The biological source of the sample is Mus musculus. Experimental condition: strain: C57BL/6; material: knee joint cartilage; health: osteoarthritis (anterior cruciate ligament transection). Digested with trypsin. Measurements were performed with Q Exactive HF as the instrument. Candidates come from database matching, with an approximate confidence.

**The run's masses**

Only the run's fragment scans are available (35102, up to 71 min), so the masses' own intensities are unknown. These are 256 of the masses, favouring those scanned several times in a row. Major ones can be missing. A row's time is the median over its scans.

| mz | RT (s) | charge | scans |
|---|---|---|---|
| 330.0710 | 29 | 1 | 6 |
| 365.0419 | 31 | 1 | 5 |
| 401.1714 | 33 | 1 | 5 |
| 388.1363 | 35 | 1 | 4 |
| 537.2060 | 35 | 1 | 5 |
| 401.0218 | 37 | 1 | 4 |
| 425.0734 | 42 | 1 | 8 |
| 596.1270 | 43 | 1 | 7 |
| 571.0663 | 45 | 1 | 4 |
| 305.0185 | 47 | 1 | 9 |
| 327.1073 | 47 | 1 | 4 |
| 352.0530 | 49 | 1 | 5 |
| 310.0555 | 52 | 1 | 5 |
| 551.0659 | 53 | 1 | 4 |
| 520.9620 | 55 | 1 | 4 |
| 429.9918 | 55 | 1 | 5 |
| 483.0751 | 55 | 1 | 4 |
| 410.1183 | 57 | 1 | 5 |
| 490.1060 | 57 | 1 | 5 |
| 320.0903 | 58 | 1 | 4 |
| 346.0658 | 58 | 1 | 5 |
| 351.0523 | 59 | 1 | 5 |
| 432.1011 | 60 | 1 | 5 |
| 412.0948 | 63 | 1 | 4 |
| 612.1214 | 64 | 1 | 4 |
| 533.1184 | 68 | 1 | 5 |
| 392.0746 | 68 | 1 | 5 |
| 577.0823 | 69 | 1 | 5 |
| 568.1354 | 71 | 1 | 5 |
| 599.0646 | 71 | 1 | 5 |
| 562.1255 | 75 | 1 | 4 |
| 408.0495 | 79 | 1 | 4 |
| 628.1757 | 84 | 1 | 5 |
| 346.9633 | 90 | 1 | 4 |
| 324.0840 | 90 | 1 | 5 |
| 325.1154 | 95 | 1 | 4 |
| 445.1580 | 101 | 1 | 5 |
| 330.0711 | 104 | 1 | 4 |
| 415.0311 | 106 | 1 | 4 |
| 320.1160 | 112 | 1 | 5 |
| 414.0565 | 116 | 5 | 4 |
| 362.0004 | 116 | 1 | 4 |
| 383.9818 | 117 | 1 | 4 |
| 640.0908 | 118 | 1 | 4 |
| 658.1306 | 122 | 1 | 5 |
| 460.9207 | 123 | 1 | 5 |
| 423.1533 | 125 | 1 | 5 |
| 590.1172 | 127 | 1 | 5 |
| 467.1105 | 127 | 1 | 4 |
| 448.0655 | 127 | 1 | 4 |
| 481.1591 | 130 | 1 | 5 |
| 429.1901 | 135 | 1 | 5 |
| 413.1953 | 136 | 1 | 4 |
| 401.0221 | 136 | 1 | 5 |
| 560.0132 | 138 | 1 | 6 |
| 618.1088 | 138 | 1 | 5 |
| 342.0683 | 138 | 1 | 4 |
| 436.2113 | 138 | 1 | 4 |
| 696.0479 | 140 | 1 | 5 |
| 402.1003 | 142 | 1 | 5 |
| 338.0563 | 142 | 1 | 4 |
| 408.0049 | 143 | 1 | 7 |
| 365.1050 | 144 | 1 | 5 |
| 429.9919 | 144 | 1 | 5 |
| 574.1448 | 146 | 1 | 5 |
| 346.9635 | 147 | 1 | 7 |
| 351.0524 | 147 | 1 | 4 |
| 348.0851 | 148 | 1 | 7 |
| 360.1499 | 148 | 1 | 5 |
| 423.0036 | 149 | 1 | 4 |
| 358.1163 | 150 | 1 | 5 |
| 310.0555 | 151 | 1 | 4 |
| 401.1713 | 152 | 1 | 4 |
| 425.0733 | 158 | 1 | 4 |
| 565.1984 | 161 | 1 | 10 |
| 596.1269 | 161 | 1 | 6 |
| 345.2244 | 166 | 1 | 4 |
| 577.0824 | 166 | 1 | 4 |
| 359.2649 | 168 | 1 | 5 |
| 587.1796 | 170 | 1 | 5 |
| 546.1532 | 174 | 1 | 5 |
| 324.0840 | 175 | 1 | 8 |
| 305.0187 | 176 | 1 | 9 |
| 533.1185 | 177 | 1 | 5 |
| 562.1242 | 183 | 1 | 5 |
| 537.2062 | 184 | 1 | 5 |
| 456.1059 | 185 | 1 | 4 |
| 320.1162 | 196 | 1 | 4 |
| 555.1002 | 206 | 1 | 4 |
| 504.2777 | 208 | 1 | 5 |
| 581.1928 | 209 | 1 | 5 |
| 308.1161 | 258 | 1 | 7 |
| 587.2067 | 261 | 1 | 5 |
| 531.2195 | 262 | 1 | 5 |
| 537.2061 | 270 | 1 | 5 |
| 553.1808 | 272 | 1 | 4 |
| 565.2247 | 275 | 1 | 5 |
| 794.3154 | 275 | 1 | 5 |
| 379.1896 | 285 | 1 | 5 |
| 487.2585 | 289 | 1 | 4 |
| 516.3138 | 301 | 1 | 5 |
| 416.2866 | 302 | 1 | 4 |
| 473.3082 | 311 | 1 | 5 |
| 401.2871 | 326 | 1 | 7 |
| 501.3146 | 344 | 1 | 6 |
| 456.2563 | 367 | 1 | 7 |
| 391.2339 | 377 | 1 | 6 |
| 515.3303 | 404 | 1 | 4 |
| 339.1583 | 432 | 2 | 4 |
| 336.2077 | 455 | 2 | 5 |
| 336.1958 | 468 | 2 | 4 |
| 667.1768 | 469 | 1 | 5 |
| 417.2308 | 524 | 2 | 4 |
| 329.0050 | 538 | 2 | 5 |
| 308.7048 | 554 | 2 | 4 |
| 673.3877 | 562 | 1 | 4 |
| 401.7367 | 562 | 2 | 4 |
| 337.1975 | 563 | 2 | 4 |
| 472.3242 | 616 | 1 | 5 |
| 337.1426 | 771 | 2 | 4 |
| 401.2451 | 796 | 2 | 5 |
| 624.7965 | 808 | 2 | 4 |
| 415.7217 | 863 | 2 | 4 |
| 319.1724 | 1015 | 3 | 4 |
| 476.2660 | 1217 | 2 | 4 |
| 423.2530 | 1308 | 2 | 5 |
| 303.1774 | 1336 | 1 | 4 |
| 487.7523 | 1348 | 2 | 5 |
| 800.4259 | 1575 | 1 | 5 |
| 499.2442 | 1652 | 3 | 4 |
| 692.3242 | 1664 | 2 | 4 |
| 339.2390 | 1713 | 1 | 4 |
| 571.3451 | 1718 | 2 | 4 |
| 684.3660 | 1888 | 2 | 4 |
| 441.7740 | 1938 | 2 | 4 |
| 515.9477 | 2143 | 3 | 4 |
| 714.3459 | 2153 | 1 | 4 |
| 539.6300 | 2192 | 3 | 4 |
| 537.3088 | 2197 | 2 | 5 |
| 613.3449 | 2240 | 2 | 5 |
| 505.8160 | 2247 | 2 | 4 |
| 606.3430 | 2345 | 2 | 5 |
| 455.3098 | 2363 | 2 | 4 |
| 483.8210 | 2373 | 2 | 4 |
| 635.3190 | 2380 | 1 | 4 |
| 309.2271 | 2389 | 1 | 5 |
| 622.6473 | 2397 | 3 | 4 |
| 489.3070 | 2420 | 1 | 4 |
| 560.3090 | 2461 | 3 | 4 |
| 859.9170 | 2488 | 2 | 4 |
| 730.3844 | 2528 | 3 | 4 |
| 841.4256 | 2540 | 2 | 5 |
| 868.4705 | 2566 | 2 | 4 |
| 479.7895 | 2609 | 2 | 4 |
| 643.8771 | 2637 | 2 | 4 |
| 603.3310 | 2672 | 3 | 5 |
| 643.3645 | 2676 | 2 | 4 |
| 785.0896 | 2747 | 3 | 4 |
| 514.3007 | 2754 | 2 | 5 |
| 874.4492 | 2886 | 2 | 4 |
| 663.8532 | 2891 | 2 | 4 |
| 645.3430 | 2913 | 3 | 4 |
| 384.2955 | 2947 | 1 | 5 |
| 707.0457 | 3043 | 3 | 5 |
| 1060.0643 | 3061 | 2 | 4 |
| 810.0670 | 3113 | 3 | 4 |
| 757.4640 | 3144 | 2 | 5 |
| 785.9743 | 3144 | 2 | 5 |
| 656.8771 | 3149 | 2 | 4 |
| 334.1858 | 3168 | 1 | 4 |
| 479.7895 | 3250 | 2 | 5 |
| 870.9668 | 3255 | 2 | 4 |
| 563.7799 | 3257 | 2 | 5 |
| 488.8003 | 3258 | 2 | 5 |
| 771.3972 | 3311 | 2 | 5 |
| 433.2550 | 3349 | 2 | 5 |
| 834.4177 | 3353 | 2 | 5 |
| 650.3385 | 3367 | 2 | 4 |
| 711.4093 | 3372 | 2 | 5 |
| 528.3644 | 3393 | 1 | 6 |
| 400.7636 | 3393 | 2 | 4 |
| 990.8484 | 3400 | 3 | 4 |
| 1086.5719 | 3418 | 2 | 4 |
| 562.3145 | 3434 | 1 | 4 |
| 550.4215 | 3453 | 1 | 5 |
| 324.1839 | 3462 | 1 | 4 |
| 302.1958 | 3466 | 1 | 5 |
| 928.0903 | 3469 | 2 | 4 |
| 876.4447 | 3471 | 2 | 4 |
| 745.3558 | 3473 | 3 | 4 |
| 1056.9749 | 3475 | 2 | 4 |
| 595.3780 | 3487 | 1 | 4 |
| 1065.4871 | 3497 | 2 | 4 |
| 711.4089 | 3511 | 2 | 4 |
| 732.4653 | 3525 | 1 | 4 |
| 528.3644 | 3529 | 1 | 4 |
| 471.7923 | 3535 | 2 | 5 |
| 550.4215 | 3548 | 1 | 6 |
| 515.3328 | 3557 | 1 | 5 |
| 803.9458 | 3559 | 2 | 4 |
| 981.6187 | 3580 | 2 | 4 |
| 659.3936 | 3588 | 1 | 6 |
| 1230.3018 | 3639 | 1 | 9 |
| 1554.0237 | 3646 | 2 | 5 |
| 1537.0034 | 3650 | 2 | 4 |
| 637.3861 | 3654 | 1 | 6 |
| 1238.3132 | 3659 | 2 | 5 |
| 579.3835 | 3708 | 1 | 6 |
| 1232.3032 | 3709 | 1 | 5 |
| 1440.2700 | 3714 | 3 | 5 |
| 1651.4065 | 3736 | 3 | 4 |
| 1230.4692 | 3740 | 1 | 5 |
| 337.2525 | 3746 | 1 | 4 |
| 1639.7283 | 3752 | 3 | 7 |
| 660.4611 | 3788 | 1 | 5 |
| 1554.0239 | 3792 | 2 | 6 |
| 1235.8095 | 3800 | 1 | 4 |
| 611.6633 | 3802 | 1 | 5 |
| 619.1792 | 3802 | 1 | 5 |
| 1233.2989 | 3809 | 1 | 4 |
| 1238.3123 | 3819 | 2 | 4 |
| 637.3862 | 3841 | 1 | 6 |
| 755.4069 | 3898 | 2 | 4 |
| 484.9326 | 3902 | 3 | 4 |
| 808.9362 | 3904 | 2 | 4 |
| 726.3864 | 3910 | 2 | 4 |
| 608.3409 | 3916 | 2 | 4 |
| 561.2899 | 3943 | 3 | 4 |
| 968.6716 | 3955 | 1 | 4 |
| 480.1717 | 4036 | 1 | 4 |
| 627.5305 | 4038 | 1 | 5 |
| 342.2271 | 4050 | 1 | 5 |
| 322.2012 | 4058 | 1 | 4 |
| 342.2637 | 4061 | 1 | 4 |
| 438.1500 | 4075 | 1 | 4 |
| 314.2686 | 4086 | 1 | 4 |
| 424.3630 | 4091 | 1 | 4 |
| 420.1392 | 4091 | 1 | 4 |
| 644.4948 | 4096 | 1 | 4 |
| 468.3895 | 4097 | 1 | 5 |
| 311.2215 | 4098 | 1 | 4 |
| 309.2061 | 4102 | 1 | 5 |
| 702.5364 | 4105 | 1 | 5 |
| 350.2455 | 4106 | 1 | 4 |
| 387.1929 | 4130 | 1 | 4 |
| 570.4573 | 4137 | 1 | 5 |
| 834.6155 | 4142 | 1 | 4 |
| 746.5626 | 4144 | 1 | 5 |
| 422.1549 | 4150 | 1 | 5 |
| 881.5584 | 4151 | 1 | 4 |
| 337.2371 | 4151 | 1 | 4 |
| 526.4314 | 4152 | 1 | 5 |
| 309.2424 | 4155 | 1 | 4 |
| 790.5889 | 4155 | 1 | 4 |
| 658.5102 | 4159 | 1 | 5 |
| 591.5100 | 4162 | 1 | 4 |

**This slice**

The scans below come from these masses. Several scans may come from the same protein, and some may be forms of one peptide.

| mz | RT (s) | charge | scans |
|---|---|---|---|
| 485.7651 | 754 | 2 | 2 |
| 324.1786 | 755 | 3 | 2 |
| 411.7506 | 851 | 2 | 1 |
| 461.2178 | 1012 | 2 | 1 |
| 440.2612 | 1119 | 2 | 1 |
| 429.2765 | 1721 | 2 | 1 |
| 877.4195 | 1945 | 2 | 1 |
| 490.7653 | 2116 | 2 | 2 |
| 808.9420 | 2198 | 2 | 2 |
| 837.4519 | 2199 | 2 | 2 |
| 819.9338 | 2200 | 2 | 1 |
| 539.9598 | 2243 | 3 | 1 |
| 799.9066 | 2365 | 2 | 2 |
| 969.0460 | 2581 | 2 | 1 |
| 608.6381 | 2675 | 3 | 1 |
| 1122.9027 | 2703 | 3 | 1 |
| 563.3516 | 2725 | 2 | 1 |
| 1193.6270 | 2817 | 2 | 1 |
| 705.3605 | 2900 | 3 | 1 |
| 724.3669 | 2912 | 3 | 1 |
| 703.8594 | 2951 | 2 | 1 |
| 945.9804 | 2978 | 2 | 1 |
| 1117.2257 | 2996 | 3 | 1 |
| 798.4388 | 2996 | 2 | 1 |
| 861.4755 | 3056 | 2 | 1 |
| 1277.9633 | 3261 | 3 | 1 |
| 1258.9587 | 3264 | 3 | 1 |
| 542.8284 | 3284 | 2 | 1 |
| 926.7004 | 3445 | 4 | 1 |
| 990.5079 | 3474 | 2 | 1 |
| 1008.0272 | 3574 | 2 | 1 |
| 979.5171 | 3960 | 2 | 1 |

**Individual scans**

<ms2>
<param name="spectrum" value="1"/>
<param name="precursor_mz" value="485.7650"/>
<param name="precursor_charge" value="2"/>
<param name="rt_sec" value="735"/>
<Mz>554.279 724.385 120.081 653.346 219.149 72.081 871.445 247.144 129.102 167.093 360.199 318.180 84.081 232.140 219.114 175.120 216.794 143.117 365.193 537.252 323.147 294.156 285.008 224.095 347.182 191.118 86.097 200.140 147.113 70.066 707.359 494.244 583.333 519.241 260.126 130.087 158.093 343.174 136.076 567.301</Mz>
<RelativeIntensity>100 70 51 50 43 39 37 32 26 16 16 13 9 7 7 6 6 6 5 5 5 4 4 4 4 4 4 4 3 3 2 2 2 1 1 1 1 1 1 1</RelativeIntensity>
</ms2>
Assignments: V immonium (72.081), F immonium (120.081), y1-NH3 (158.093), y1 (175.120), internal FA-CO (191.118), internal FA (219.114), a2 (219.149), y2 (232.140), b2 (247.144), internal VH(+57.02) (294.156), b3 (318.180), internal H(+57.02)Q (323.147), y3-NH3 (343.174), y3 (360.199), internal AVH(+57.02) (365.193), y4-NH3 (537.252), y4 (554.279), y5 (653.346), y6-NH3 (707.359), y6 (724.385), y7 (871.445)
Matches:
#1 VFAVH(+57.02)QGR (0.90)
From: Fibronectin (Fn1, P11276)

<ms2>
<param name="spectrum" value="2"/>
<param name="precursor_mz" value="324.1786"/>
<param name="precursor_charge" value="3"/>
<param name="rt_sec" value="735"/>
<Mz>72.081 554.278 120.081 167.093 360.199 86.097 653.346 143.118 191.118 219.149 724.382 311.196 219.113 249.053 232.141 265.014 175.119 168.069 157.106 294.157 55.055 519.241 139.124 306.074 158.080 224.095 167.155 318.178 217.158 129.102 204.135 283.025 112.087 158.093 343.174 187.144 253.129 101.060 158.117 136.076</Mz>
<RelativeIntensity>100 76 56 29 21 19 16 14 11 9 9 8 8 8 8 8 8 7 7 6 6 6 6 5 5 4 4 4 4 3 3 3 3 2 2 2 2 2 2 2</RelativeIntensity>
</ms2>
The same neutral mass as scan 1, in a different charge state and at about the same time. The peaks in common include scan 1's b3, y1, y2, y3, y4, y5 and y6.
Assignments: V immonium (72.081), R-NH3 immonium (112.087), F immonium (120.081), y1-NH3 (158.093), y1 (175.119), internal FA-CO (191.118), internal FA (219.113), a2 (219.149), y2 (232.141), internal VH(+57.02) (294.157), b3 (318.178), y3-NH3 (343.174), y3 (360.199), y4 (554.278), y5 (653.346), y6 (724.382)
Matches:
#1 VFAVH(+57.02)QGR (0.90)
From: Fibronectin (Fn1, P11276)

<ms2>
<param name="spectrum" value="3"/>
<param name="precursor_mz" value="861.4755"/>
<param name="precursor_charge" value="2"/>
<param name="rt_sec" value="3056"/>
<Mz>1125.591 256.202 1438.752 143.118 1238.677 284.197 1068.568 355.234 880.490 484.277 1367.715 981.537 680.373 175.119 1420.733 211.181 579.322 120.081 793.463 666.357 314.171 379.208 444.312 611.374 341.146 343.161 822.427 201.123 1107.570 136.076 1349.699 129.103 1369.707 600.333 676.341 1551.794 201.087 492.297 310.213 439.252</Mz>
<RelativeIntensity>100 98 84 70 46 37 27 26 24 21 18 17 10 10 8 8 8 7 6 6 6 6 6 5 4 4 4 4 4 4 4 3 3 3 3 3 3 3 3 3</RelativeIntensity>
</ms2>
Assignments: F immonium (120.081), a1 (143.118), y1 (175.119), internal AE (201.087), internal SI (201.123), a2 (256.202), b2 (284.197), internal IAE (314.171), b3 (355.234), y3 (379.208), b4 (484.277), y4 (492.297), y5 (579.322), y6 (680.373), y7 (793.463), y8 (880.490), y9 (981.537), y10 (1068.568), y11-H2O (1107.570), y11 (1125.591), y12 (1238.677), y13-H2O (1349.699), y13 (1367.715), y14-H2O (1420.733), y14 (1438.752)
Matches:
#1 (+57.02)-LIAELGSTSITSLGFR (0.60)
From: Protein FAM3C (Fam3c, Q91VU0), if the peptide is right

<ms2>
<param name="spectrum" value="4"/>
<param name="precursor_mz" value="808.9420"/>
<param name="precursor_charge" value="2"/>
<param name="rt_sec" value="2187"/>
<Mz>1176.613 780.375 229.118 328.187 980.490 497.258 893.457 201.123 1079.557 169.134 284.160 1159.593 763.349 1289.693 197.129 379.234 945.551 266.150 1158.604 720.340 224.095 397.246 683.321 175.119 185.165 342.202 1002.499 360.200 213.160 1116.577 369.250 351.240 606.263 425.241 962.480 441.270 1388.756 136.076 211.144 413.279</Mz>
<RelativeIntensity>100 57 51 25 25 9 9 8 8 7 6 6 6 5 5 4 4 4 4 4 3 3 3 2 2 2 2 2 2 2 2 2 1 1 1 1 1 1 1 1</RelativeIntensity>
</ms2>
Assignments: internal PV-CO (169.134), y1 (175.119), internal VL-CO (185.165), internal PV (197.129), a2 (201.123), internal LP (211.144), internal VL (213.160), b2 (229.118), internal PVS-H2O (266.150), internal PVS (284.160), b3 (328.187), internal EVL (342.202), y3 (360.200), internal LPVS (397.246), a4 (413.279), b4 (441.270), y4 (497.258), internal PGEHGQ (606.263), y6 (683.321), y7-NH3 (763.349), y7 (780.375), y8 (893.457), y9-H2O (962.480), y9 (980.490), y10 (1079.557), y11-H2O (1158.604), y11-NH3 (1159.593), y11 (1176.613), y12 (1289.693), y13 (1388.756)
Matches:
#1 VEVLPVSLPGEHGQR (0.99)
From: Fibronectin (Fn1, P11276)

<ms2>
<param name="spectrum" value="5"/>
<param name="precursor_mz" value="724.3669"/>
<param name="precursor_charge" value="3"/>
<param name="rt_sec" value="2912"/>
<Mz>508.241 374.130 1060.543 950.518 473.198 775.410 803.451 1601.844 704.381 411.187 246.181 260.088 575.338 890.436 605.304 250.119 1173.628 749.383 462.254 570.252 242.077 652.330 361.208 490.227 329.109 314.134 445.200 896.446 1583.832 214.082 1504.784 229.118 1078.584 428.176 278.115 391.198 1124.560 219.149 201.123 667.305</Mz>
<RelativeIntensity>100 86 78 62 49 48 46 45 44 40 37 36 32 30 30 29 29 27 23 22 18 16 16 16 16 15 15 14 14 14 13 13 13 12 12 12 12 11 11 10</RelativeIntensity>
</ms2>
Assignments: internal DL-CO (201.123), internal DL (229.118), b2-H2O (242.077), y2 (246.181), b2 (260.088), internal PTD (314.134), y3 (361.208), b3 (374.130), internal PPTD (411.187), a4 (445.200), y4 (462.254), b4 (473.198), internal PPPTD (508.241), b5 (570.252), y5 (575.338), internal PPTDLQ (652.330), b6 (667.305), y6 (704.381), y7 (803.451), y8 (950.518), y9 (1078.584), y13 (1504.784), y14-H2O (1583.832), y14 (1601.844)
Matches:
#1 (+57.02)-SDNVPPPTDLQFVELTDVK (0.75)
From: Fibronectin (Fn1, P11276), if the peptide is right

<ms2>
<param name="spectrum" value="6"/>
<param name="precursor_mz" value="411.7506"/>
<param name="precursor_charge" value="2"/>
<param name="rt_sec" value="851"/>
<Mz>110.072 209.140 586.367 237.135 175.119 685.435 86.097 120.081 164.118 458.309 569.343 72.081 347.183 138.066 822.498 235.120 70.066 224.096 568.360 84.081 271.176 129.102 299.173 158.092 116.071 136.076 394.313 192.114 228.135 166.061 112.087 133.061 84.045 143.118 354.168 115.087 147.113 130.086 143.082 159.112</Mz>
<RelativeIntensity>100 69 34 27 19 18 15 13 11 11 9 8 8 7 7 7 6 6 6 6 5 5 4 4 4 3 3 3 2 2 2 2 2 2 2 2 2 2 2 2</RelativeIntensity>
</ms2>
Assignments: V immonium (72.081), Q-NH3 immonium (84.045), L/I immonium (86.097), H immonium (110.072), R-NH3 immonium (112.087), y1-NH3 (158.092), y1 (175.119), a2 (209.140), internal VQ (228.135), b2 (237.135), y2-NH3 (271.176), internal QGI (299.173), b3-H2O (347.183), y4 (458.309), y5-NH3 (569.343), y5 (586.367), y6 (685.435), precursor (822.498)
Matches:
#1 HVQGILR (0.95)
From: Small nuclear ribonucleoprotein G (Snrpg, P62309)

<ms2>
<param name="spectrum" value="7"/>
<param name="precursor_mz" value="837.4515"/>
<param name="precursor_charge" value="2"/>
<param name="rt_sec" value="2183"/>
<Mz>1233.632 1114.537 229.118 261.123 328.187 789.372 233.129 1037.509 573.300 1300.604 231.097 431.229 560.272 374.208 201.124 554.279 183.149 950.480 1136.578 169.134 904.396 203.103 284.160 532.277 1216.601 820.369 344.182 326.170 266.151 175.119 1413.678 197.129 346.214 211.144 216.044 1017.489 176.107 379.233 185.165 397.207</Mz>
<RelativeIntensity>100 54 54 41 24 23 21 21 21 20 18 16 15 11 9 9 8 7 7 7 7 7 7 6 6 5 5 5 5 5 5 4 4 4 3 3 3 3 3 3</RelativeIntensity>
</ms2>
Compared with scan 4, this peptide measures about 57.02 Da heavier. Shared peaks include scan 4's b2, b3 and y1. Moved by the same mass: scan 4's y4 to 554.279, y8 to 950.480, y9 to 1037.509, y10 to 1136.578, y11 to 1233.632.
Assignments: internal PV-CO (169.134), y1 (175.119), internal LP-CO (183.149), internal PV (197.129), a2 (201.124), internal LP (211.144), b2 (229.118), internal PVS-H2O (266.151), internal PVS (284.160), b3 (328.187), internal LPGE (397.207), y4 (554.279), y7-NH3 (820.369), y8 (950.480), y9 (1037.509), y10 (1136.578), y11-NH3 (1216.601), y11 (1233.632)
Matches:
#1 VEVLPVSLPGEH(+57.02)GQR (0.70)
From: Fibronectin (Fn1, P11276), if the peptide is right

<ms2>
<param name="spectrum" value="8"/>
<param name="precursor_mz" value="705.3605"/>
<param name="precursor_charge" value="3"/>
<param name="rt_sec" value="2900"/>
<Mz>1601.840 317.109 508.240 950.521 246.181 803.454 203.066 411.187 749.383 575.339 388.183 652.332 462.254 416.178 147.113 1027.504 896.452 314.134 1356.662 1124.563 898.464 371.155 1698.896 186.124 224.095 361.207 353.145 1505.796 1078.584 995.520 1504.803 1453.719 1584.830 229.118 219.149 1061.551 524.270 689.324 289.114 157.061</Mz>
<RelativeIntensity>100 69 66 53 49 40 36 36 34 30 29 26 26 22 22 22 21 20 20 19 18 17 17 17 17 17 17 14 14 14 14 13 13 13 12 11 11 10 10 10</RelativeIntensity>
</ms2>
Assignments: y1 (147.113), b2 (203.066), internal DL (229.118), y2 (246.181), a3 (289.114), internal PTD (314.134), b3 (317.109), y3 (361.207), a4 (388.183), internal PPTD (411.187), b4 (416.178), y4 (462.254), internal PPPTD (508.240), internal PPTDL (524.270), y5 (575.339), internal PPTDLQ (652.332), b7-H2O (689.324), y7 (803.454), y8 (950.521), y9-NH3 (1061.551), y9 (1078.584), y13 (1504.803), y13 isotope (1505.796), y14-NH3 (1584.830), y14 (1601.840), y15 (1698.896)
Matches:
#1 SDNVPPPTDLQFVELTDVK (0.99)
From: Fibronectin (Fn1, P11276)

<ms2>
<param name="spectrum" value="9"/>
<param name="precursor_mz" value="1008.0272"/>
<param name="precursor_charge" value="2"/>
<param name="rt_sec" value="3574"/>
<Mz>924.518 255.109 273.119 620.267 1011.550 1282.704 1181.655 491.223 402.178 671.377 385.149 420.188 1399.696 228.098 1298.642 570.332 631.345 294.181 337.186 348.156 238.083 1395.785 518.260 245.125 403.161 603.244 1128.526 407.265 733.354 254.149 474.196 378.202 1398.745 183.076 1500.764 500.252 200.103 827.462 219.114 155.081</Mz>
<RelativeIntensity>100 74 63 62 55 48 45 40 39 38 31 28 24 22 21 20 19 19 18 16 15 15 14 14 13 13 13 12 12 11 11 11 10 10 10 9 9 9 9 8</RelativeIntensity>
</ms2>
Assignments: internal PG (155.081), internal FA (219.114), a2 (245.125), internal PGV (254.149), b2-H2O (255.109), b2 (273.119), y2 (294.181), internal FAE (348.156), internal TYL (378.202), b3-H2O (402.178), b3-NH3 (403.161), y3 (407.265), b3 (420.188), b4-NH3 (474.196), b4 (491.223), internal PGVTY (518.260), y4 (570.332), b5-NH3 (603.244), b5 (620.267), internal PGVTYL (631.345), y5 (671.377), b6 (733.354), y7 (827.462), y8 (924.518), y9 (1011.550), y11 (1181.655), y12 (1282.704), y13 (1395.785)
Matches:
#1 (+57.02)-NTFAEITGLSPGVTYLFK (0.65)
From: Fibronectin (Fn1, P11276), if the peptide is right

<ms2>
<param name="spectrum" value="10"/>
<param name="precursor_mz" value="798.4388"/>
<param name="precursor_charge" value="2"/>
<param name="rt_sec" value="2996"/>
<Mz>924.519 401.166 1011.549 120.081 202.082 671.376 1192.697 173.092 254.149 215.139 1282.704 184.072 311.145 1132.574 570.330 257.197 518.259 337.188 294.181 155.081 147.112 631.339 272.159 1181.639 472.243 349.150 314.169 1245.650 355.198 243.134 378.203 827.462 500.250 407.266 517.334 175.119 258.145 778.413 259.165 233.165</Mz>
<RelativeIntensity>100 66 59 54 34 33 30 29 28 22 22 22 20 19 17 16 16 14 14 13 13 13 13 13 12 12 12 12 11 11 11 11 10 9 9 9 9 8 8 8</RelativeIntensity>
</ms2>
Assignments: F immonium (120.081), y1 (147.112), internal PG (155.081), a2 (173.092), internal IT (215.139), internal EI (243.134), internal PGV (254.149), internal GLS (258.145), internal ITG (272.159), y2 (294.181), b3 (314.169), internal GLSP (355.198), internal TYL (378.203), y3 (407.266), b5 (472.243), internal PGVTY (518.259), y4 (570.330), y5 (671.376), y7 (827.462), y8 (924.519), y9 (1011.549), y12 (1282.704)
Matches:
#1 AEITGLSPGVTYLFK (0.99)
From: Fibronectin (Fn1, P11276)

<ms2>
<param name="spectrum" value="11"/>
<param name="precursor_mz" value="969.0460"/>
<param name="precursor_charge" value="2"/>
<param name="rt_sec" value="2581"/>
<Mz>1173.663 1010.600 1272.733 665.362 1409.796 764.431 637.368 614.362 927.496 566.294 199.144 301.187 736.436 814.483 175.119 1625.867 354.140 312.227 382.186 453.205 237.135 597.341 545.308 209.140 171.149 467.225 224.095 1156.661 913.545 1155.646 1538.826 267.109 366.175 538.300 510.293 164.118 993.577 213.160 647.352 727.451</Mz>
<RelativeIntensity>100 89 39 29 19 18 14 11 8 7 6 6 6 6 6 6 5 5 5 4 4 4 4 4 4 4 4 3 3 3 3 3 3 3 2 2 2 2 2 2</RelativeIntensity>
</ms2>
Assignments: a2 (171.149), y1 (175.119), b2 (199.144), internal HV-CO (209.140), internal VL (213.160), internal HV (237.135), internal EH (267.109), b3 (312.227), internal SEH (354.140), internal EHV (366.175), internal LSEH (467.225), b5-H2O (510.293), y6-NH3 (597.341), y6 (614.362), a6 (637.368), b6-H2O (647.352), b6 (665.362), y7 (727.451), a7 (736.436), b7 (764.431), y8 (814.483), y9 (913.545), b8 (927.496), y10-NH3 (993.577), y10 (1010.600), y11-H2O (1155.646), y11 (1173.663), y12 (1272.733), y13 (1409.796), y14 (1538.826), y15 (1625.867)
Matches:
#1 VVLSEHVYPVSLPAASLR (0.99)
From: Mast cell protease-11 (Prss34, Q80UR4)

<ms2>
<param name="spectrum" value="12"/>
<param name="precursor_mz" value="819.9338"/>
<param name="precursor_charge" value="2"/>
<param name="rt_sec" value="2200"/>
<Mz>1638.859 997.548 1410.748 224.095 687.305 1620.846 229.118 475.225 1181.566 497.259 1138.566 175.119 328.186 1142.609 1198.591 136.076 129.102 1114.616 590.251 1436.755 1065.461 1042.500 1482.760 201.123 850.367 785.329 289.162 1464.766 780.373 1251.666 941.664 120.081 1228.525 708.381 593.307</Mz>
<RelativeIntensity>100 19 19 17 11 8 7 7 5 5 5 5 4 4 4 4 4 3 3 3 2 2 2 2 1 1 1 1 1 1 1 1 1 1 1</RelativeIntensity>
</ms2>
Assignments: y1 (175.119), a2 (201.123), b2 (229.118), b3 (328.186), y4 (497.259), y7-NH3 (785.329), a11 (1114.616), b11 (1142.609), y11-NH3 (1181.566), y11 (1198.591), y13 (1410.748), precursor (1638.859)
Matches:
#1 VEVLPVSLPGEHGQR and a sodium ion in place of a proton (+21.982 Da), position not fixed by the fragments (0.40)
From: Fibronectin (Fn1, P11276), if the peptide is right

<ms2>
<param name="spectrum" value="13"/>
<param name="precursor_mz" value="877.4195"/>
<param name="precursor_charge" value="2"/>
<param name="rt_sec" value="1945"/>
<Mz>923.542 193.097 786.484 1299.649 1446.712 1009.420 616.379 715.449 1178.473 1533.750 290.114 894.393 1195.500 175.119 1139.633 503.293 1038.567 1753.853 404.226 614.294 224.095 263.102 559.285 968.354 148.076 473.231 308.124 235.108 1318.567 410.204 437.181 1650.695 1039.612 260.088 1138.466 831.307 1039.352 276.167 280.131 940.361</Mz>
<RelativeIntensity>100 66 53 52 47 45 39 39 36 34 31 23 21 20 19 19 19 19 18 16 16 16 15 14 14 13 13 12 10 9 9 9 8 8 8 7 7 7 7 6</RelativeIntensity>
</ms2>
Assignments: y1 (175.119), a1 (193.097), internal SF (235.108), y2 (276.167), a2 (280.131), b2-H2O (290.114), b2 (308.124), y3 (404.226), b3-H2O (437.181), y4 (503.293), y5 (616.379), y6 (715.449), y7 (786.484), y8 (923.542), a7 (940.361), b7 (968.354), y9 (1038.567), b9 (1138.466), y11 (1299.649), y12 (1446.712), y13 (1533.750)
Matches:
#1 (+57.02)-YSFC(+57.02)TDHAVLVQTR (0.85)
From: Fibronectin (Fn1, P11276)

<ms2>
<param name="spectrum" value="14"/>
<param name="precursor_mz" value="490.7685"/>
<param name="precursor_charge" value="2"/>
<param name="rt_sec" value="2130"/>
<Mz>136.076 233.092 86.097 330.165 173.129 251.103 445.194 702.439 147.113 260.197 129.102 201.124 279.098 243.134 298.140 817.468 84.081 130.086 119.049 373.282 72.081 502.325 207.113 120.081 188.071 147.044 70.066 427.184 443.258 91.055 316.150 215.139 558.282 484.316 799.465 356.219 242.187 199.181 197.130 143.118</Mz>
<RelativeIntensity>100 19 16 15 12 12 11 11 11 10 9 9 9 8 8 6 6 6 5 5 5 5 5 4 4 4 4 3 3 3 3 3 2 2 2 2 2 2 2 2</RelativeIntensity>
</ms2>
Assignments: K-NH3 immonium (84.081), L/I immonium (86.097), y1-H2O (129.102), y1-NH3 (130.086), Y immonium (136.076), y1 (147.113), internal SL-CO (173.129), internal SL (201.124), internal LE-CO (215.139), y2-H2O (242.187), internal LE (243.134), a2 (251.103), y2 (260.197), b2 (279.098), internal DSL-H2O (298.140), internal DSL (316.150), internal SLE (330.165), internal LEI (356.219), y3 (373.282), internal DSLE (445.194), y4-H2O (484.316), y4 (502.325), y6 (702.439), y7 (817.468)
Matches:
#1 YDSLEILK (0.99)
From: Ectonucleotide pyrophosphatase/phosphodiesterase family member 1 (Enpp1, P06802)

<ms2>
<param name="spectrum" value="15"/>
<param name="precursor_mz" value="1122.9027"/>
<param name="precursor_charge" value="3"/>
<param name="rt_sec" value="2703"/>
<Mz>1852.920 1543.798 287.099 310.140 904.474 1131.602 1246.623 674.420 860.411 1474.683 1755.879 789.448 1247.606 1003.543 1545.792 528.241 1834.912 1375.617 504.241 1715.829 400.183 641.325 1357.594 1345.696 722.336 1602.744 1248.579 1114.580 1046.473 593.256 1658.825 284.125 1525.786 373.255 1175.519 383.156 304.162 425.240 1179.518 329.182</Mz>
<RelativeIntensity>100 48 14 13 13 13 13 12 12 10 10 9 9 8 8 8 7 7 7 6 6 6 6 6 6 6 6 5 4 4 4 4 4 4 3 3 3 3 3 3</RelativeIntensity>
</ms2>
Assignments: internal APD (284.125), internal PPD (310.140), b3 (329.182), y3 (373.255), b4-NH3 (425.240), internal PDAPPD (593.256), y6 (674.420), y7 (789.448), y8 (904.474), y9 (1003.543), y10-NH3 (1114.580), y10 (1131.602), y11 (1246.623), y12 (1345.696), y14-H2O (1525.786), y14 (1543.798), y15 (1658.825), y16 (1755.879), y17-H2O (1834.912), y17 (1852.920)
Matches:
#1 QSLILSTSQTTAPDAPPDPTVDQVDDTSIVVR (0.90)
From: Fibronectin (Fn1, P11276)

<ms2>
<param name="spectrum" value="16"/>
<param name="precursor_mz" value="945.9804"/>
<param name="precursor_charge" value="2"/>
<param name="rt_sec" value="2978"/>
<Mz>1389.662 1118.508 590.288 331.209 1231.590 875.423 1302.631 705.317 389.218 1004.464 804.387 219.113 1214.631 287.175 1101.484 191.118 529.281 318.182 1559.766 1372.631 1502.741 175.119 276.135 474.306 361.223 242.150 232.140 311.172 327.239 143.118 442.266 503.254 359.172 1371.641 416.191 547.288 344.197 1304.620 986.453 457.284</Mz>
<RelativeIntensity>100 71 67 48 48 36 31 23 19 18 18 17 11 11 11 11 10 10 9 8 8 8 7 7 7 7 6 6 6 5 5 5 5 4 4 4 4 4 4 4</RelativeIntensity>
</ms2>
Assignments: y1 (175.119), a2 (191.118), b2 (219.113), y2 (232.140), internal ALG (242.150), y3 (331.209), a4 (361.223), b4 (389.218), y5 (503.254), y6 (590.288), y7 (705.317), y8 (804.387), y9 (875.423), y10-H2O (986.453), y10 (1004.464), y11-NH3 (1101.484), y11 (1118.508), y12 (1231.590), y13 (1302.631), y14-H2O (1371.641), y14-NH3 (1372.631), y14 (1389.662), y15 (1502.741), y16 (1559.766)
Matches:
#1 FALGISAINEAVDSGDVGR (0.99)
From: Ras GTPase-activating-like protein IQGAP1 (Iqgap1, Q9JKF1)

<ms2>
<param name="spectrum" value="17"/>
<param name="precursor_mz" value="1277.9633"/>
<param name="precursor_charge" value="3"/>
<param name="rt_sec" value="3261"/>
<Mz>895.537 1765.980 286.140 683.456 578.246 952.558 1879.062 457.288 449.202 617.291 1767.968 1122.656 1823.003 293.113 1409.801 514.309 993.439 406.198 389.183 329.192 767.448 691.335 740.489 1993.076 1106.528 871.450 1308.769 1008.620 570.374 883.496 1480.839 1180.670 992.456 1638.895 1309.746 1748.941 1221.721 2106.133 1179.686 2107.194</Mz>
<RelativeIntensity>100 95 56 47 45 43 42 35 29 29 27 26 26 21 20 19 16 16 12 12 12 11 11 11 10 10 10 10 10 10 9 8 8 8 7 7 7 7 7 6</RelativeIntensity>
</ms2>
Assignments: b2 (286.140), internal EY (293.113), internal PQY (389.183), internal YEL (406.198), b3 (449.202), y4 (457.288), y5 (570.374), b4 (578.246), internal PQYLD (617.291), y6 (683.456), b5 (691.335), y17++ (883.496), y8 (895.537), y9 (1008.620), y10 (1122.656), y11 (1221.721), y12 (1308.769), y13 (1409.801), y14 (1480.839), y17-NH3 (1748.941), y17 (1765.980), y18 (1879.062), y20 (2107.194)
Matches:
#1 (+57.02)-VEYELSEEGDEPQYLDLPSTATSVNIPDLLPGRK (0.70)
From: Fibronectin (Fn1, P11276), if the peptide is right

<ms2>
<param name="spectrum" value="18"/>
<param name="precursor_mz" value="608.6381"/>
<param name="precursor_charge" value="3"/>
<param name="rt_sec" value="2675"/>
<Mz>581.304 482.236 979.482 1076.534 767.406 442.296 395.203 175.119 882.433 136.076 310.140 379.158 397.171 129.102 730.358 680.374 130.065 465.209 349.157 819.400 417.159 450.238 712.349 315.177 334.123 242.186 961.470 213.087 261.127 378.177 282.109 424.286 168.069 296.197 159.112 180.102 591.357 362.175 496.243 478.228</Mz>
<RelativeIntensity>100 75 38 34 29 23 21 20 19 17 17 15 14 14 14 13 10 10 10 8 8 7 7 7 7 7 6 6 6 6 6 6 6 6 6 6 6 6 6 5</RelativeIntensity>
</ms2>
Assignments: Y immonium (136.076), y1 (175.119), internal PD (213.087), internal IM(+15.99) (261.127), b3-H2O (296.197), internal PPD (310.140), internal M(+15.99)W (334.123), internal TIM(+15.99) (362.175), y3-NH3 (378.177), y3 (395.203), internal PPDS (397.171), y4-NH3 (465.209), y4 (482.236), internal PPDSV (496.243), y5 (581.304), y6 (680.374), b6-H2O (730.358), y7 (767.406), y8 (882.433), y9-H2O (961.470), y9 (979.482), y10 (1076.534)
Matches:
#1 VTIM(+15.99)WTPPDSVVSGYR (0.98)
From: Fibronectin (Fn1, P11276)

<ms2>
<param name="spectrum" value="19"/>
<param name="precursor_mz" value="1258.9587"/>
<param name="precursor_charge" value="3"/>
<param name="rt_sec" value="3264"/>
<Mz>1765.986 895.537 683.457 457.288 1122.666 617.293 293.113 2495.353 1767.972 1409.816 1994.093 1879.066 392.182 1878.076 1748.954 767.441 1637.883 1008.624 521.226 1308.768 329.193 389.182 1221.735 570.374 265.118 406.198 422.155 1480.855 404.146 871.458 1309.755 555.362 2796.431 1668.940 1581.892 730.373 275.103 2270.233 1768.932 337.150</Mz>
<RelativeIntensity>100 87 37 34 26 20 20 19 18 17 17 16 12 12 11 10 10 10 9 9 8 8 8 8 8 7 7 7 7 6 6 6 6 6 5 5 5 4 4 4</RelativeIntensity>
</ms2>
Assignments: internal EY-CO (265.118), internal EY-H2O (275.103), internal EY (293.113), internal PQY (389.182), b3 (392.182), internal EYE-H2O (404.146), internal YEL (406.198), internal EYE (422.155), y4 (457.288), b4 (521.226), y5 (570.374), internal PQYLD (617.293), y6 (683.457), internal PQYLDL (730.373), y8 (895.537), y9 (1008.624), y10 (1122.666), y11 (1221.735), y12 (1308.768), y13 (1409.816), y14 (1480.855), y15 (1581.892), y16 (1668.940), y17-NH3 (1748.954), y17 (1765.986), y18 (1879.066), y19 (1994.093), y21 (2270.233), y23 (2495.353), y26 (2796.431)
Matches:
#1 VEYELSEEGDEPQYLDLPSTATSVNIPDLLPGRK (0.99)
From: Fibronectin (Fn1, P11276)

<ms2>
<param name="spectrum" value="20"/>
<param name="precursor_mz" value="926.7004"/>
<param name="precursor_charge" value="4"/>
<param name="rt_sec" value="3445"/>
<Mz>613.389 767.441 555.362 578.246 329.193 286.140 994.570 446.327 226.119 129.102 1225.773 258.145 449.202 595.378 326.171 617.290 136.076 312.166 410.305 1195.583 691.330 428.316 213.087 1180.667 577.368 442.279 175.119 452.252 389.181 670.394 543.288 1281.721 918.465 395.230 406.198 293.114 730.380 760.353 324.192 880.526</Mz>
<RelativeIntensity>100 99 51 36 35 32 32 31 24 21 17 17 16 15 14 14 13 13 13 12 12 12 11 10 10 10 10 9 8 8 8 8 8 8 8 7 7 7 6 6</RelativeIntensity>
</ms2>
Assignments: a1 (129.102), Y immonium (136.076), y1 (175.119), internal PD (213.087), internal PQ (226.119), a2 (258.145), b2 (286.140), internal EY (293.114), y3-NH3 (312.166), internal DLP (326.171), y3 (329.193), internal PQY (389.181), internal YEL (406.198), y4 (442.279), b3 (449.202), y5 (555.362), b4 (578.246), internal PQYLD (617.290), y6 (670.394), b5 (691.330), internal PQYLDL (730.380), b6-H2O (760.353), y7 (767.441), y8 (880.526), y9 (994.570), y11 (1180.667), y12 (1281.721)
Matches:
#1 (+57.02)-VEYELSEEGDEPQYLDLPSTATSVNIPDLLPGR (0.40)
From: Fibronectin (Fn1, P11276), if the peptide is right

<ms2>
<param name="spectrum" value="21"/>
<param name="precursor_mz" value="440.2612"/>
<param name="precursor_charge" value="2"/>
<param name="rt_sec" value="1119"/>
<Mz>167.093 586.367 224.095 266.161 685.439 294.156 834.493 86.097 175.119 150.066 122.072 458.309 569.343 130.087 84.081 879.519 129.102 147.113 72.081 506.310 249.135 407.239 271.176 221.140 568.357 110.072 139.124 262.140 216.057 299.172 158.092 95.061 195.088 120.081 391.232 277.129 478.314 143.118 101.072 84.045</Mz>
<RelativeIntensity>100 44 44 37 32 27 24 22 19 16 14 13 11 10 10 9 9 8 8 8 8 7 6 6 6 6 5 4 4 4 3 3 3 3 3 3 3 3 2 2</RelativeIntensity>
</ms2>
Assignments: V immonium (72.081), Q-NH3 immonium (84.045), L/I immonium (86.097), Q immonium (101.072), H immonium (110.072), y1-NH3 (158.092), a1 (167.093), y1 (175.119), a2 (266.161), y2-NH3 (271.176), b2 (294.156), internal QGI (299.172), y4 (458.309), y5-NH3 (569.343), y5 (586.367), y6 (685.439), precursor (879.519)
Matches:
#1 H(+57.02)VQGILR (0.45)
#2 (+57.02)-HVQGILR (0.45)
The peaks do not settle the modification site.
From: Small nuclear ribonucleoprotein G (Snrpg, P62309)

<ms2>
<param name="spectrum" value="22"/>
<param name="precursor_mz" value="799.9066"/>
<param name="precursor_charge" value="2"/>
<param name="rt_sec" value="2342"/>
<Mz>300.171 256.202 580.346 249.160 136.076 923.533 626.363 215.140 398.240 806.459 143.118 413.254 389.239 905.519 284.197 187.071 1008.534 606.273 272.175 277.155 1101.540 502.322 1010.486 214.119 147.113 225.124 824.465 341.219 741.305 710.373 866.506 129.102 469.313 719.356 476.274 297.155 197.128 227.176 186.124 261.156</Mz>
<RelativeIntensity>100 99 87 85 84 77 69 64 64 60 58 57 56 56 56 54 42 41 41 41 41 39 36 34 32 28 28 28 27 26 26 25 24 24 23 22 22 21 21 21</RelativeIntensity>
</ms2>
Assignments: y1-H2O (129.102), Y immonium (136.076), y1 (147.113), y2-H2O (186.124), a2 (249.160), b2 (277.155), y5 (606.273), y6 (719.356), y8 (1010.486)
Matches:
#1 YIVNVYQISEE(+57.02)GK (0.20)
#2 YIVNVYQISE(+57.02)EGK (0.20)
The peaks do not settle the modification site.
From: Fibronectin (Fn1, P11276), if the peptide is right

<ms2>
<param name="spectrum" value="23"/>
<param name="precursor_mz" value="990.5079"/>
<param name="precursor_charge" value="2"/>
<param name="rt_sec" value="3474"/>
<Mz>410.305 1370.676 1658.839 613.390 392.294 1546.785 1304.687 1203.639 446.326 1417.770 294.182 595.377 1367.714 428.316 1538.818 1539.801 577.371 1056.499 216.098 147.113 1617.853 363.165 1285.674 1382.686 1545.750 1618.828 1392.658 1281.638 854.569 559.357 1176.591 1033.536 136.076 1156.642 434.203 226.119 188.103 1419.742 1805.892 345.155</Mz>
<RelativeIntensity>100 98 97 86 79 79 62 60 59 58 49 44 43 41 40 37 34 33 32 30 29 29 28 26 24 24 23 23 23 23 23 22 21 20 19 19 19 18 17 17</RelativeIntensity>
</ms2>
Assignments: no assignments
Matches: none found

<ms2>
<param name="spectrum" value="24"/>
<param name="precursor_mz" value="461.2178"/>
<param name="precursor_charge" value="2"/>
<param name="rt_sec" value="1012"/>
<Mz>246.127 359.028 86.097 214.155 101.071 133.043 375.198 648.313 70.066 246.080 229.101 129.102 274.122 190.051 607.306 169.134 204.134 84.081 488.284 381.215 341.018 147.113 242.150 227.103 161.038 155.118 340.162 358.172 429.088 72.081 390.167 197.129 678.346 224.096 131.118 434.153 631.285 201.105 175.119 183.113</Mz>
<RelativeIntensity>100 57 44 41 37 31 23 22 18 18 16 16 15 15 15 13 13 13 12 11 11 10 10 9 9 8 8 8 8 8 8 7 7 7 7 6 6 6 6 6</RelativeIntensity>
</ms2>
Assignments: K-NH3 immonium (84.081), L/I immonium (86.097), y1-H2O (129.102), a1 (133.043), y1 (147.113), y2 (204.134), a2 (246.127), b2 (274.122), y4-NH3 (358.172), y4 (375.198), b3 (434.153), y5 (488.284), y6-NH3 (631.285), y6 (648.313)
Matches:
#1 C(+57.02)LC(+57.02)LGNGK (0.99)
From: Fibronectin (Fn1, P11276)

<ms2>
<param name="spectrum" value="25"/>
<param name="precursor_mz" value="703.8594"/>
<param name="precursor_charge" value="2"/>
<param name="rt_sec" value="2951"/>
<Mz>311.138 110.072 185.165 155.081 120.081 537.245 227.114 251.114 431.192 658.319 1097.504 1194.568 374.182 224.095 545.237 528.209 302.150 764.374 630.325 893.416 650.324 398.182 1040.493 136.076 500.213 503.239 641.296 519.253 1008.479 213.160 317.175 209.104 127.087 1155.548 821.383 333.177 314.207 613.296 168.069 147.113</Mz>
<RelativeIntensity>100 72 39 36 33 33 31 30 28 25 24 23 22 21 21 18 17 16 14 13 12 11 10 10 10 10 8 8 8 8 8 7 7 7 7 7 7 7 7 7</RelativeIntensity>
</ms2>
Assignments: H immonium (110.072), F immonium (120.081), internal PG-CO (127.087), Y immonium (136.076), internal PG (155.081), a2 (185.165), y2-H2O (209.104), b2 (213.160), y2 (227.114), internal PGF (302.150), internal YF (311.138), y3 (374.182), internal PGFE (431.192), y4 (537.245), internal PGFEN (545.237), y5 (650.324), internal PGFENI (658.319), y6 (764.374), y7 (893.416), y8 (1040.493), y9 (1097.504), y10 (1194.568)
Matches:
#1 VLPGFENIYFAH (0.99)
From: Phospholipase B-like 1 (Plbd1, Q8VCI0)

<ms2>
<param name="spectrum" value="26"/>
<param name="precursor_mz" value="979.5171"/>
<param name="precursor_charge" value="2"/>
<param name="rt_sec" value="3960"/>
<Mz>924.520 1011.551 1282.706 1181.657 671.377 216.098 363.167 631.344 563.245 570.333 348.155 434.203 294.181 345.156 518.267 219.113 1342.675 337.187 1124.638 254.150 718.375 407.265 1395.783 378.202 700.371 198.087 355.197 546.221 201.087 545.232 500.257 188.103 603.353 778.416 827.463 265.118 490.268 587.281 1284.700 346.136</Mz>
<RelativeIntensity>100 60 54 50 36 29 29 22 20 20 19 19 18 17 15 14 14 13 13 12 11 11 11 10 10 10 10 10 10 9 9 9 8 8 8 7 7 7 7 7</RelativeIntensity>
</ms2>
Compared with scan 10, this peptide measures about 362.16 Da heavier. Recurring here: scan 10's y2, y3, y4, y5, y7, y8, y9 and y12.
Assignments: a2 (188.103), b2-H2O (198.087), internal AE (201.087), b2 (216.098), internal FA (219.113), internal PGV (254.150), internal TY (265.118), y2 (294.181), b3-H2O (345.156), b3-NH3 (346.136), internal FAE (348.155), internal GLSP (355.197), b3 (363.167), internal TYL (378.202), y3 (407.265), b4 (434.203), b5-H2O (545.232), b5-NH3 (546.221), b5 (563.245), y4 (570.333), internal PGVTYL (631.344), y5 (671.377), y7 (827.463), y8 (924.520), y9 (1011.551), y10 (1124.638), y11 (1181.657), y12 (1282.706), y13 (1395.783)
Matches:
#1 NTFAEITGLSPGVTYLFK (0.99)
From: Fibronectin (Fn1, P11276)

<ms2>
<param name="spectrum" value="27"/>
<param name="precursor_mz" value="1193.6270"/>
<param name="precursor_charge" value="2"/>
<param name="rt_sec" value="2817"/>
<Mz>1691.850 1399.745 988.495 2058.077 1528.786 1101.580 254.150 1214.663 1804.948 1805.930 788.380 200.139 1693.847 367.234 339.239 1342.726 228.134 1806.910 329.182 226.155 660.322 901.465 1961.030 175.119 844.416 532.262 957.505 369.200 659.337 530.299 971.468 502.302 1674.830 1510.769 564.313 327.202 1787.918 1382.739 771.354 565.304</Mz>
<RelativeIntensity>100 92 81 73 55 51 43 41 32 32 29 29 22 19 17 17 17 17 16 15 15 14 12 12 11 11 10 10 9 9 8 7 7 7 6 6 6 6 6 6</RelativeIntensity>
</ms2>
Assignments: y1 (175.119), a2 (200.139), b2 (228.134), internal PGV (254.150), b3 (329.182), internal PGVI (367.234), y3 (369.200), internal PGVIY (530.299), y4 (532.262), b6-H2O (564.313), internal PGVIYE (659.337), y5 (660.322), y6-NH3 (771.354), y6 (788.380), y7 (901.465), y8-NH3 (971.468), y8 (988.495), y9 (1101.580), y10 (1214.663), y11 (1342.726), y12 (1399.745), y13-H2O (1510.769), y13 (1528.786), y14-NH3 (1674.830), y14 (1691.850), y15-NH3 (1787.918), y15 (1804.948), y17 (1961.030), y18 (2058.077)
Matches:
#1 (+57.02)-GLTPGVIYEGQLISIQQYGHR (0.45)
From: Fibronectin (Fn1, P11276), if the peptide is right

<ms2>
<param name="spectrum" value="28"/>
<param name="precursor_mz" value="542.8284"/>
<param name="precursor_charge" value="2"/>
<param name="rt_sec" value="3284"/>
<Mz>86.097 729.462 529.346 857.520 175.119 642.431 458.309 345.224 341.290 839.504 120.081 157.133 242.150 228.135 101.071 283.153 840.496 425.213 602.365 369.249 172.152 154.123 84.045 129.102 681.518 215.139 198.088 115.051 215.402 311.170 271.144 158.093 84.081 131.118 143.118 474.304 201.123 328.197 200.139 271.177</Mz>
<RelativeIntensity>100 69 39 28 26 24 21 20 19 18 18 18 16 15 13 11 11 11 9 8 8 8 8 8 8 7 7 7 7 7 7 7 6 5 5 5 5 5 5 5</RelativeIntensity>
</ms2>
Assignments: Q-NH3 immonium (84.045), L/I immonium (86.097), Q immonium (101.071), b1 (115.051), y1-NH3 (158.093), y1 (175.119), a2 (200.139), internal SL (201.123), b2 (228.135), internal LQ (242.150), y2-NH3 (271.177), a3 (328.197), y3 (345.224), b4-H2O (425.213), y4 (458.309), y5 (529.346), y6 (642.431), y7 (729.462), y8-H2O (839.504), y8-NH3 (840.496), y8 (857.520)
Matches:
#1 (+43.01)-ALQSLALGLR (0.85)
From: Ras GTPase-activating-like protein IQGAP1 (Iqgap1, Q9JKF1)

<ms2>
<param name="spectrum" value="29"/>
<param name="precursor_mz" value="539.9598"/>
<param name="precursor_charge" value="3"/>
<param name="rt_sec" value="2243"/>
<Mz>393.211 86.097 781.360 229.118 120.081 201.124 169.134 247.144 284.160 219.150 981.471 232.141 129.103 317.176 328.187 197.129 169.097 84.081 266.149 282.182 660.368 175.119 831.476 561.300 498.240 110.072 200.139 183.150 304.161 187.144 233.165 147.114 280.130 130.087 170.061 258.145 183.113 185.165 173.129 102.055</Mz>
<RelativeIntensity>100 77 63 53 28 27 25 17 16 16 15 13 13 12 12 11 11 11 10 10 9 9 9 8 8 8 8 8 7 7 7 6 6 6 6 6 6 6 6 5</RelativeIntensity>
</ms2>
Relative to scan 4, this peptide measures about 0.99 Da heavier. Shared peaks include scan 4's b2, b3 and y1. Shifted by that mass: that scan's y4 to 498.240, y7 to 781.360, y9 to 981.471.
Assignments: L/I immonium (86.097), E immonium (102.055), H immonium (110.072), internal PV-CO (169.134), y1 (175.119), internal PV (197.129), a2 (201.124), b2 (229.118), internal PVS-H2O (266.149), internal PVS (284.160), y2 (304.161), b3 (328.187), y4 (498.240), y7 (781.360), y9 (981.471)
Matches:
#1 VEVLPVSLPGEHGQ(+0.98)R (0.98)
From: Fibronectin (Fn1, P11276)

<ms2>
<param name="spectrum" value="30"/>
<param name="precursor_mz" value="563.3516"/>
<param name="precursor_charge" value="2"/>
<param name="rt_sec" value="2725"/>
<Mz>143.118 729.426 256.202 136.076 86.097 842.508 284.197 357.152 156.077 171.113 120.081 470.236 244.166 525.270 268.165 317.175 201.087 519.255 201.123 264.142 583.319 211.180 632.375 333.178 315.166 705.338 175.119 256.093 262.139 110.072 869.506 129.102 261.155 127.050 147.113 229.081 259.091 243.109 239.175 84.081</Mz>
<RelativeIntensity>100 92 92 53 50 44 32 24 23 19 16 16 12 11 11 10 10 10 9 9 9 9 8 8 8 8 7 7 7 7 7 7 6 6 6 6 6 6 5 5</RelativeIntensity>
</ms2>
Assignments: L/I immonium (86.097), a1 (143.118), b1 (171.113), y1 (175.119), internal IS (201.123), a2 (256.202), internal LPG (268.165), b2 (284.197), y6 (632.375), y7 (729.426), y8 (842.508)
Matches:
#1 (+57.02)-LILPGLISSR (0.85)
From: Methanethiol oxidase (Selenbp1, P17563) (or a close relative)

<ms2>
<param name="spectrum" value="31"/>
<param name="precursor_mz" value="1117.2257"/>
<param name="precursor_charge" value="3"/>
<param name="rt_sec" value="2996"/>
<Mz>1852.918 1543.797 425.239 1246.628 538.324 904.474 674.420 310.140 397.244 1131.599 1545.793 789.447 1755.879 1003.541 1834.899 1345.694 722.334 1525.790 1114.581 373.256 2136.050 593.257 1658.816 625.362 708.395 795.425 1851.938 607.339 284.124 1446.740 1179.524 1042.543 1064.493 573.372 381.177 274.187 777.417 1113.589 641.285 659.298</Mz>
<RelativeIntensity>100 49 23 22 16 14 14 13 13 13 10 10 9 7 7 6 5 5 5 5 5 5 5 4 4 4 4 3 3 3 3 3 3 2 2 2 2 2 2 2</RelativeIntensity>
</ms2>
Relative to scan 15, this peptide measures about 17.03 Da lighter. The peaks in common include that scan's y9, y10, y11, y12, y14, y15, y16 and y17.
Assignments: y2 (274.187), internal APD (284.124), internal PPD (310.140), y3 (373.256), internal PDAP (381.177), a4 (397.244), b4 (425.239), b5 (538.324), y5 (573.372), internal PDAPPD (593.257), b6-H2O (607.339), y6 (674.420), b7-H2O (708.395), y7 (789.447), b8-H2O (795.425), y8 (904.474), y9 (1003.541), b10 (1042.543), y10-H2O (1113.589), y10-NH3 (1114.581), y10 (1131.599), y11 (1246.628), y12 (1345.694), y13 (1446.740), y14-H2O (1525.790), y14 (1543.797), y15 (1658.816), y16 (1755.879), y17 (1852.918), y20 (2136.050)
Matches:
#1 (-17.03)-QSLILSTSQTTAPDAPPDPTVDQVDDTSIVVR (0.99)
From: Fibronectin (Fn1, P11276)

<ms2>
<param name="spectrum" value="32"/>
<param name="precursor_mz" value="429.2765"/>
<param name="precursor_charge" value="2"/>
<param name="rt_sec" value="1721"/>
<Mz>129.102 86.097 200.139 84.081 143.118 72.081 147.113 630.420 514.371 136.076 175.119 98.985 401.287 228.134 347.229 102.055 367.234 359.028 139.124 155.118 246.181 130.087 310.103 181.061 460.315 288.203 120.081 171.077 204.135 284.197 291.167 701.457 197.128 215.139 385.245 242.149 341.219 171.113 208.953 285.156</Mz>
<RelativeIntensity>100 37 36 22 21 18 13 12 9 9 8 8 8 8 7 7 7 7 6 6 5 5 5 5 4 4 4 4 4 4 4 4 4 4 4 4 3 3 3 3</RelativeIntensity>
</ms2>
Assignments: V immonium (72.081), K-NH3 immonium (84.081), L/I immonium (86.097), a1 (129.102), y1-NH3 (130.087), internal GI-CO (143.118), y1 (147.113), internal GI (171.113), internal LT-H2O (197.128), a2 (200.139), internal LT (215.139), b2 (228.134), internal AGI (242.149), y2 (246.181), internal GIL (284.197), b3 (285.156), y3 (347.229), internal GILT (385.245), y4 (460.315), y6 (630.420), y7 (701.457)
Matches:
#1 (+57.02)-VAGILTVK (0.90)
From: Aconitate hydratase, mitochondrial (Aco2, Q99KI0)

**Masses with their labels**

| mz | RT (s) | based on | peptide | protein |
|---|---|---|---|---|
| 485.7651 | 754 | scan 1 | VFAVH(+57.02)QGR | Fn1 |
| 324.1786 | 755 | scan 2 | VFAVH(+57.02)QGR | Fn1 |
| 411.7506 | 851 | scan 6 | HVQGILR | Snrpg |
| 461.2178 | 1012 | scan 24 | C(+57.02)LC(+57.02)LGNGK | Fn1 |
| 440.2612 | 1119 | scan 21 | H(+57.02)VQGILR (site uncertain) | Snrpg |
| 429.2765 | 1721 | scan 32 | (+57.02)-VAGILTVK | Aco2 |
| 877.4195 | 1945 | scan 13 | (+57.02)-YSFC(+57.02)TDHAVLVQTR | Fn1 |
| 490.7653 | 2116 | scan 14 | YDSLEILK | Enpp1 |
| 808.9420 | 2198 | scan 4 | VEVLPVSLPGEHGQR | Fn1 |
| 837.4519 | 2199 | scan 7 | VEVLPVSLPGEH(+57.02)GQR (uncertain) | Fn1, if the peptide is right |
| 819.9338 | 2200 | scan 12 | VEVLPVSLPGEHGQR with a sodium ion in place of a proton (+21.982 Da); the site is not settled (only a guess) | Fn1, if the peptide is right |
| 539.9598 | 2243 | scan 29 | VEVLPVSLPGEHGQ(+0.98)R | Fn1 |
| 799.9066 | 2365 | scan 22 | YIVNVYQISEE(+57.02)GK (only a guess) | Fn1, if the peptide is right |
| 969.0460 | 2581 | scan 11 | VVLSEHVYPVSLPAASLR | Prss34 |
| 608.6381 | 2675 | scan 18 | VTIM(+15.99)WTPPDSVVSGYR | Fn1 |
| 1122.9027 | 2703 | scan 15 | QSLILSTSQTTAPDAPPDPTVDQVDDTSIVVR | Fn1 |
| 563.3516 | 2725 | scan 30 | (+57.02)-LILPGLISSR | Selenbp1 (or a close relative) |
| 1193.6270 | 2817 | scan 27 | (+57.02)-GLTPGVIYEGQLISIQQYGHR (only a guess) | Fn1, if the peptide is right |
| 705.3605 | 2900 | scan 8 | SDNVPPPTDLQFVELTDVK | Fn1 |
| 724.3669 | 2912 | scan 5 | (+57.02)-SDNVPPPTDLQFVELTDVK (uncertain) | Fn1, if the peptide is right |
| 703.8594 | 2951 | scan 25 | VLPGFENIYFAH | Plbd1 |
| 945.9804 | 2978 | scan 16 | FALGISAINEAVDSGDVGR | Iqgap1 |
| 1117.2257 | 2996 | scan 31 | (-17.03)-QSLILSTSQTTAPDAPPDPTVDQVDDTSIVVR | Fn1 |
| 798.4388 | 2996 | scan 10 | AEITGLSPGVTYLFK | Fn1 |
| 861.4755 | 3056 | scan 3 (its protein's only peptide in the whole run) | (+57.02)-LIAELGSTSITSLGFR (uncertain) | Fam3c, if the peptide is right (rests on one peptide) |
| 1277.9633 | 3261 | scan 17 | (+57.02)-VEYELSEEGDEPQYLDLPSTATSVNIPDLLPGRK (uncertain) | Fn1, if the peptide is right |
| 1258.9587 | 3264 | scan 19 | VEYELSEEGDEPQYLDLPSTATSVNIPDLLPGRK | Fn1 |
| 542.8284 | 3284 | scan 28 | (+43.01)-ALQSLALGLR | Iqgap1 |
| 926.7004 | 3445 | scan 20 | (+57.02)-VEYELSEEGDEPQYLDLPSTATSVNIPDLLPGR (only a guess) | Fn1, if the peptide is right |
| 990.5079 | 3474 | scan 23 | unknown | - |
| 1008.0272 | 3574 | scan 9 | (+57.02)-NTFAEITGLSPGVTYLFK (uncertain) | Fn1, if the peptide is right |
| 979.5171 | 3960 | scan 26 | NTFAEITGLSPGVTYLFK | Fn1 |

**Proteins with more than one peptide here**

- Scans 1, 2, 4, 8, 10, 13, 15, 18, 19, 24, 26, 29 and 31: 10 peptides of Fibronectin (Fn1, P11276). These scans cover residues 168-175, 398-411, 751-784, 798-829, 903-952 and 958-983 of its 2477 residues. Scans 5, 7, 9, 12, 17, 20, 22 and 27 may belong here too.
- Scans 16 and 28: 2 peptides of Ras GTPase-activating-like protein IQGAP1 (Iqgap1, Q9JKF1). These scans cover residues 327-336 and 623-641 of its 1657 residues.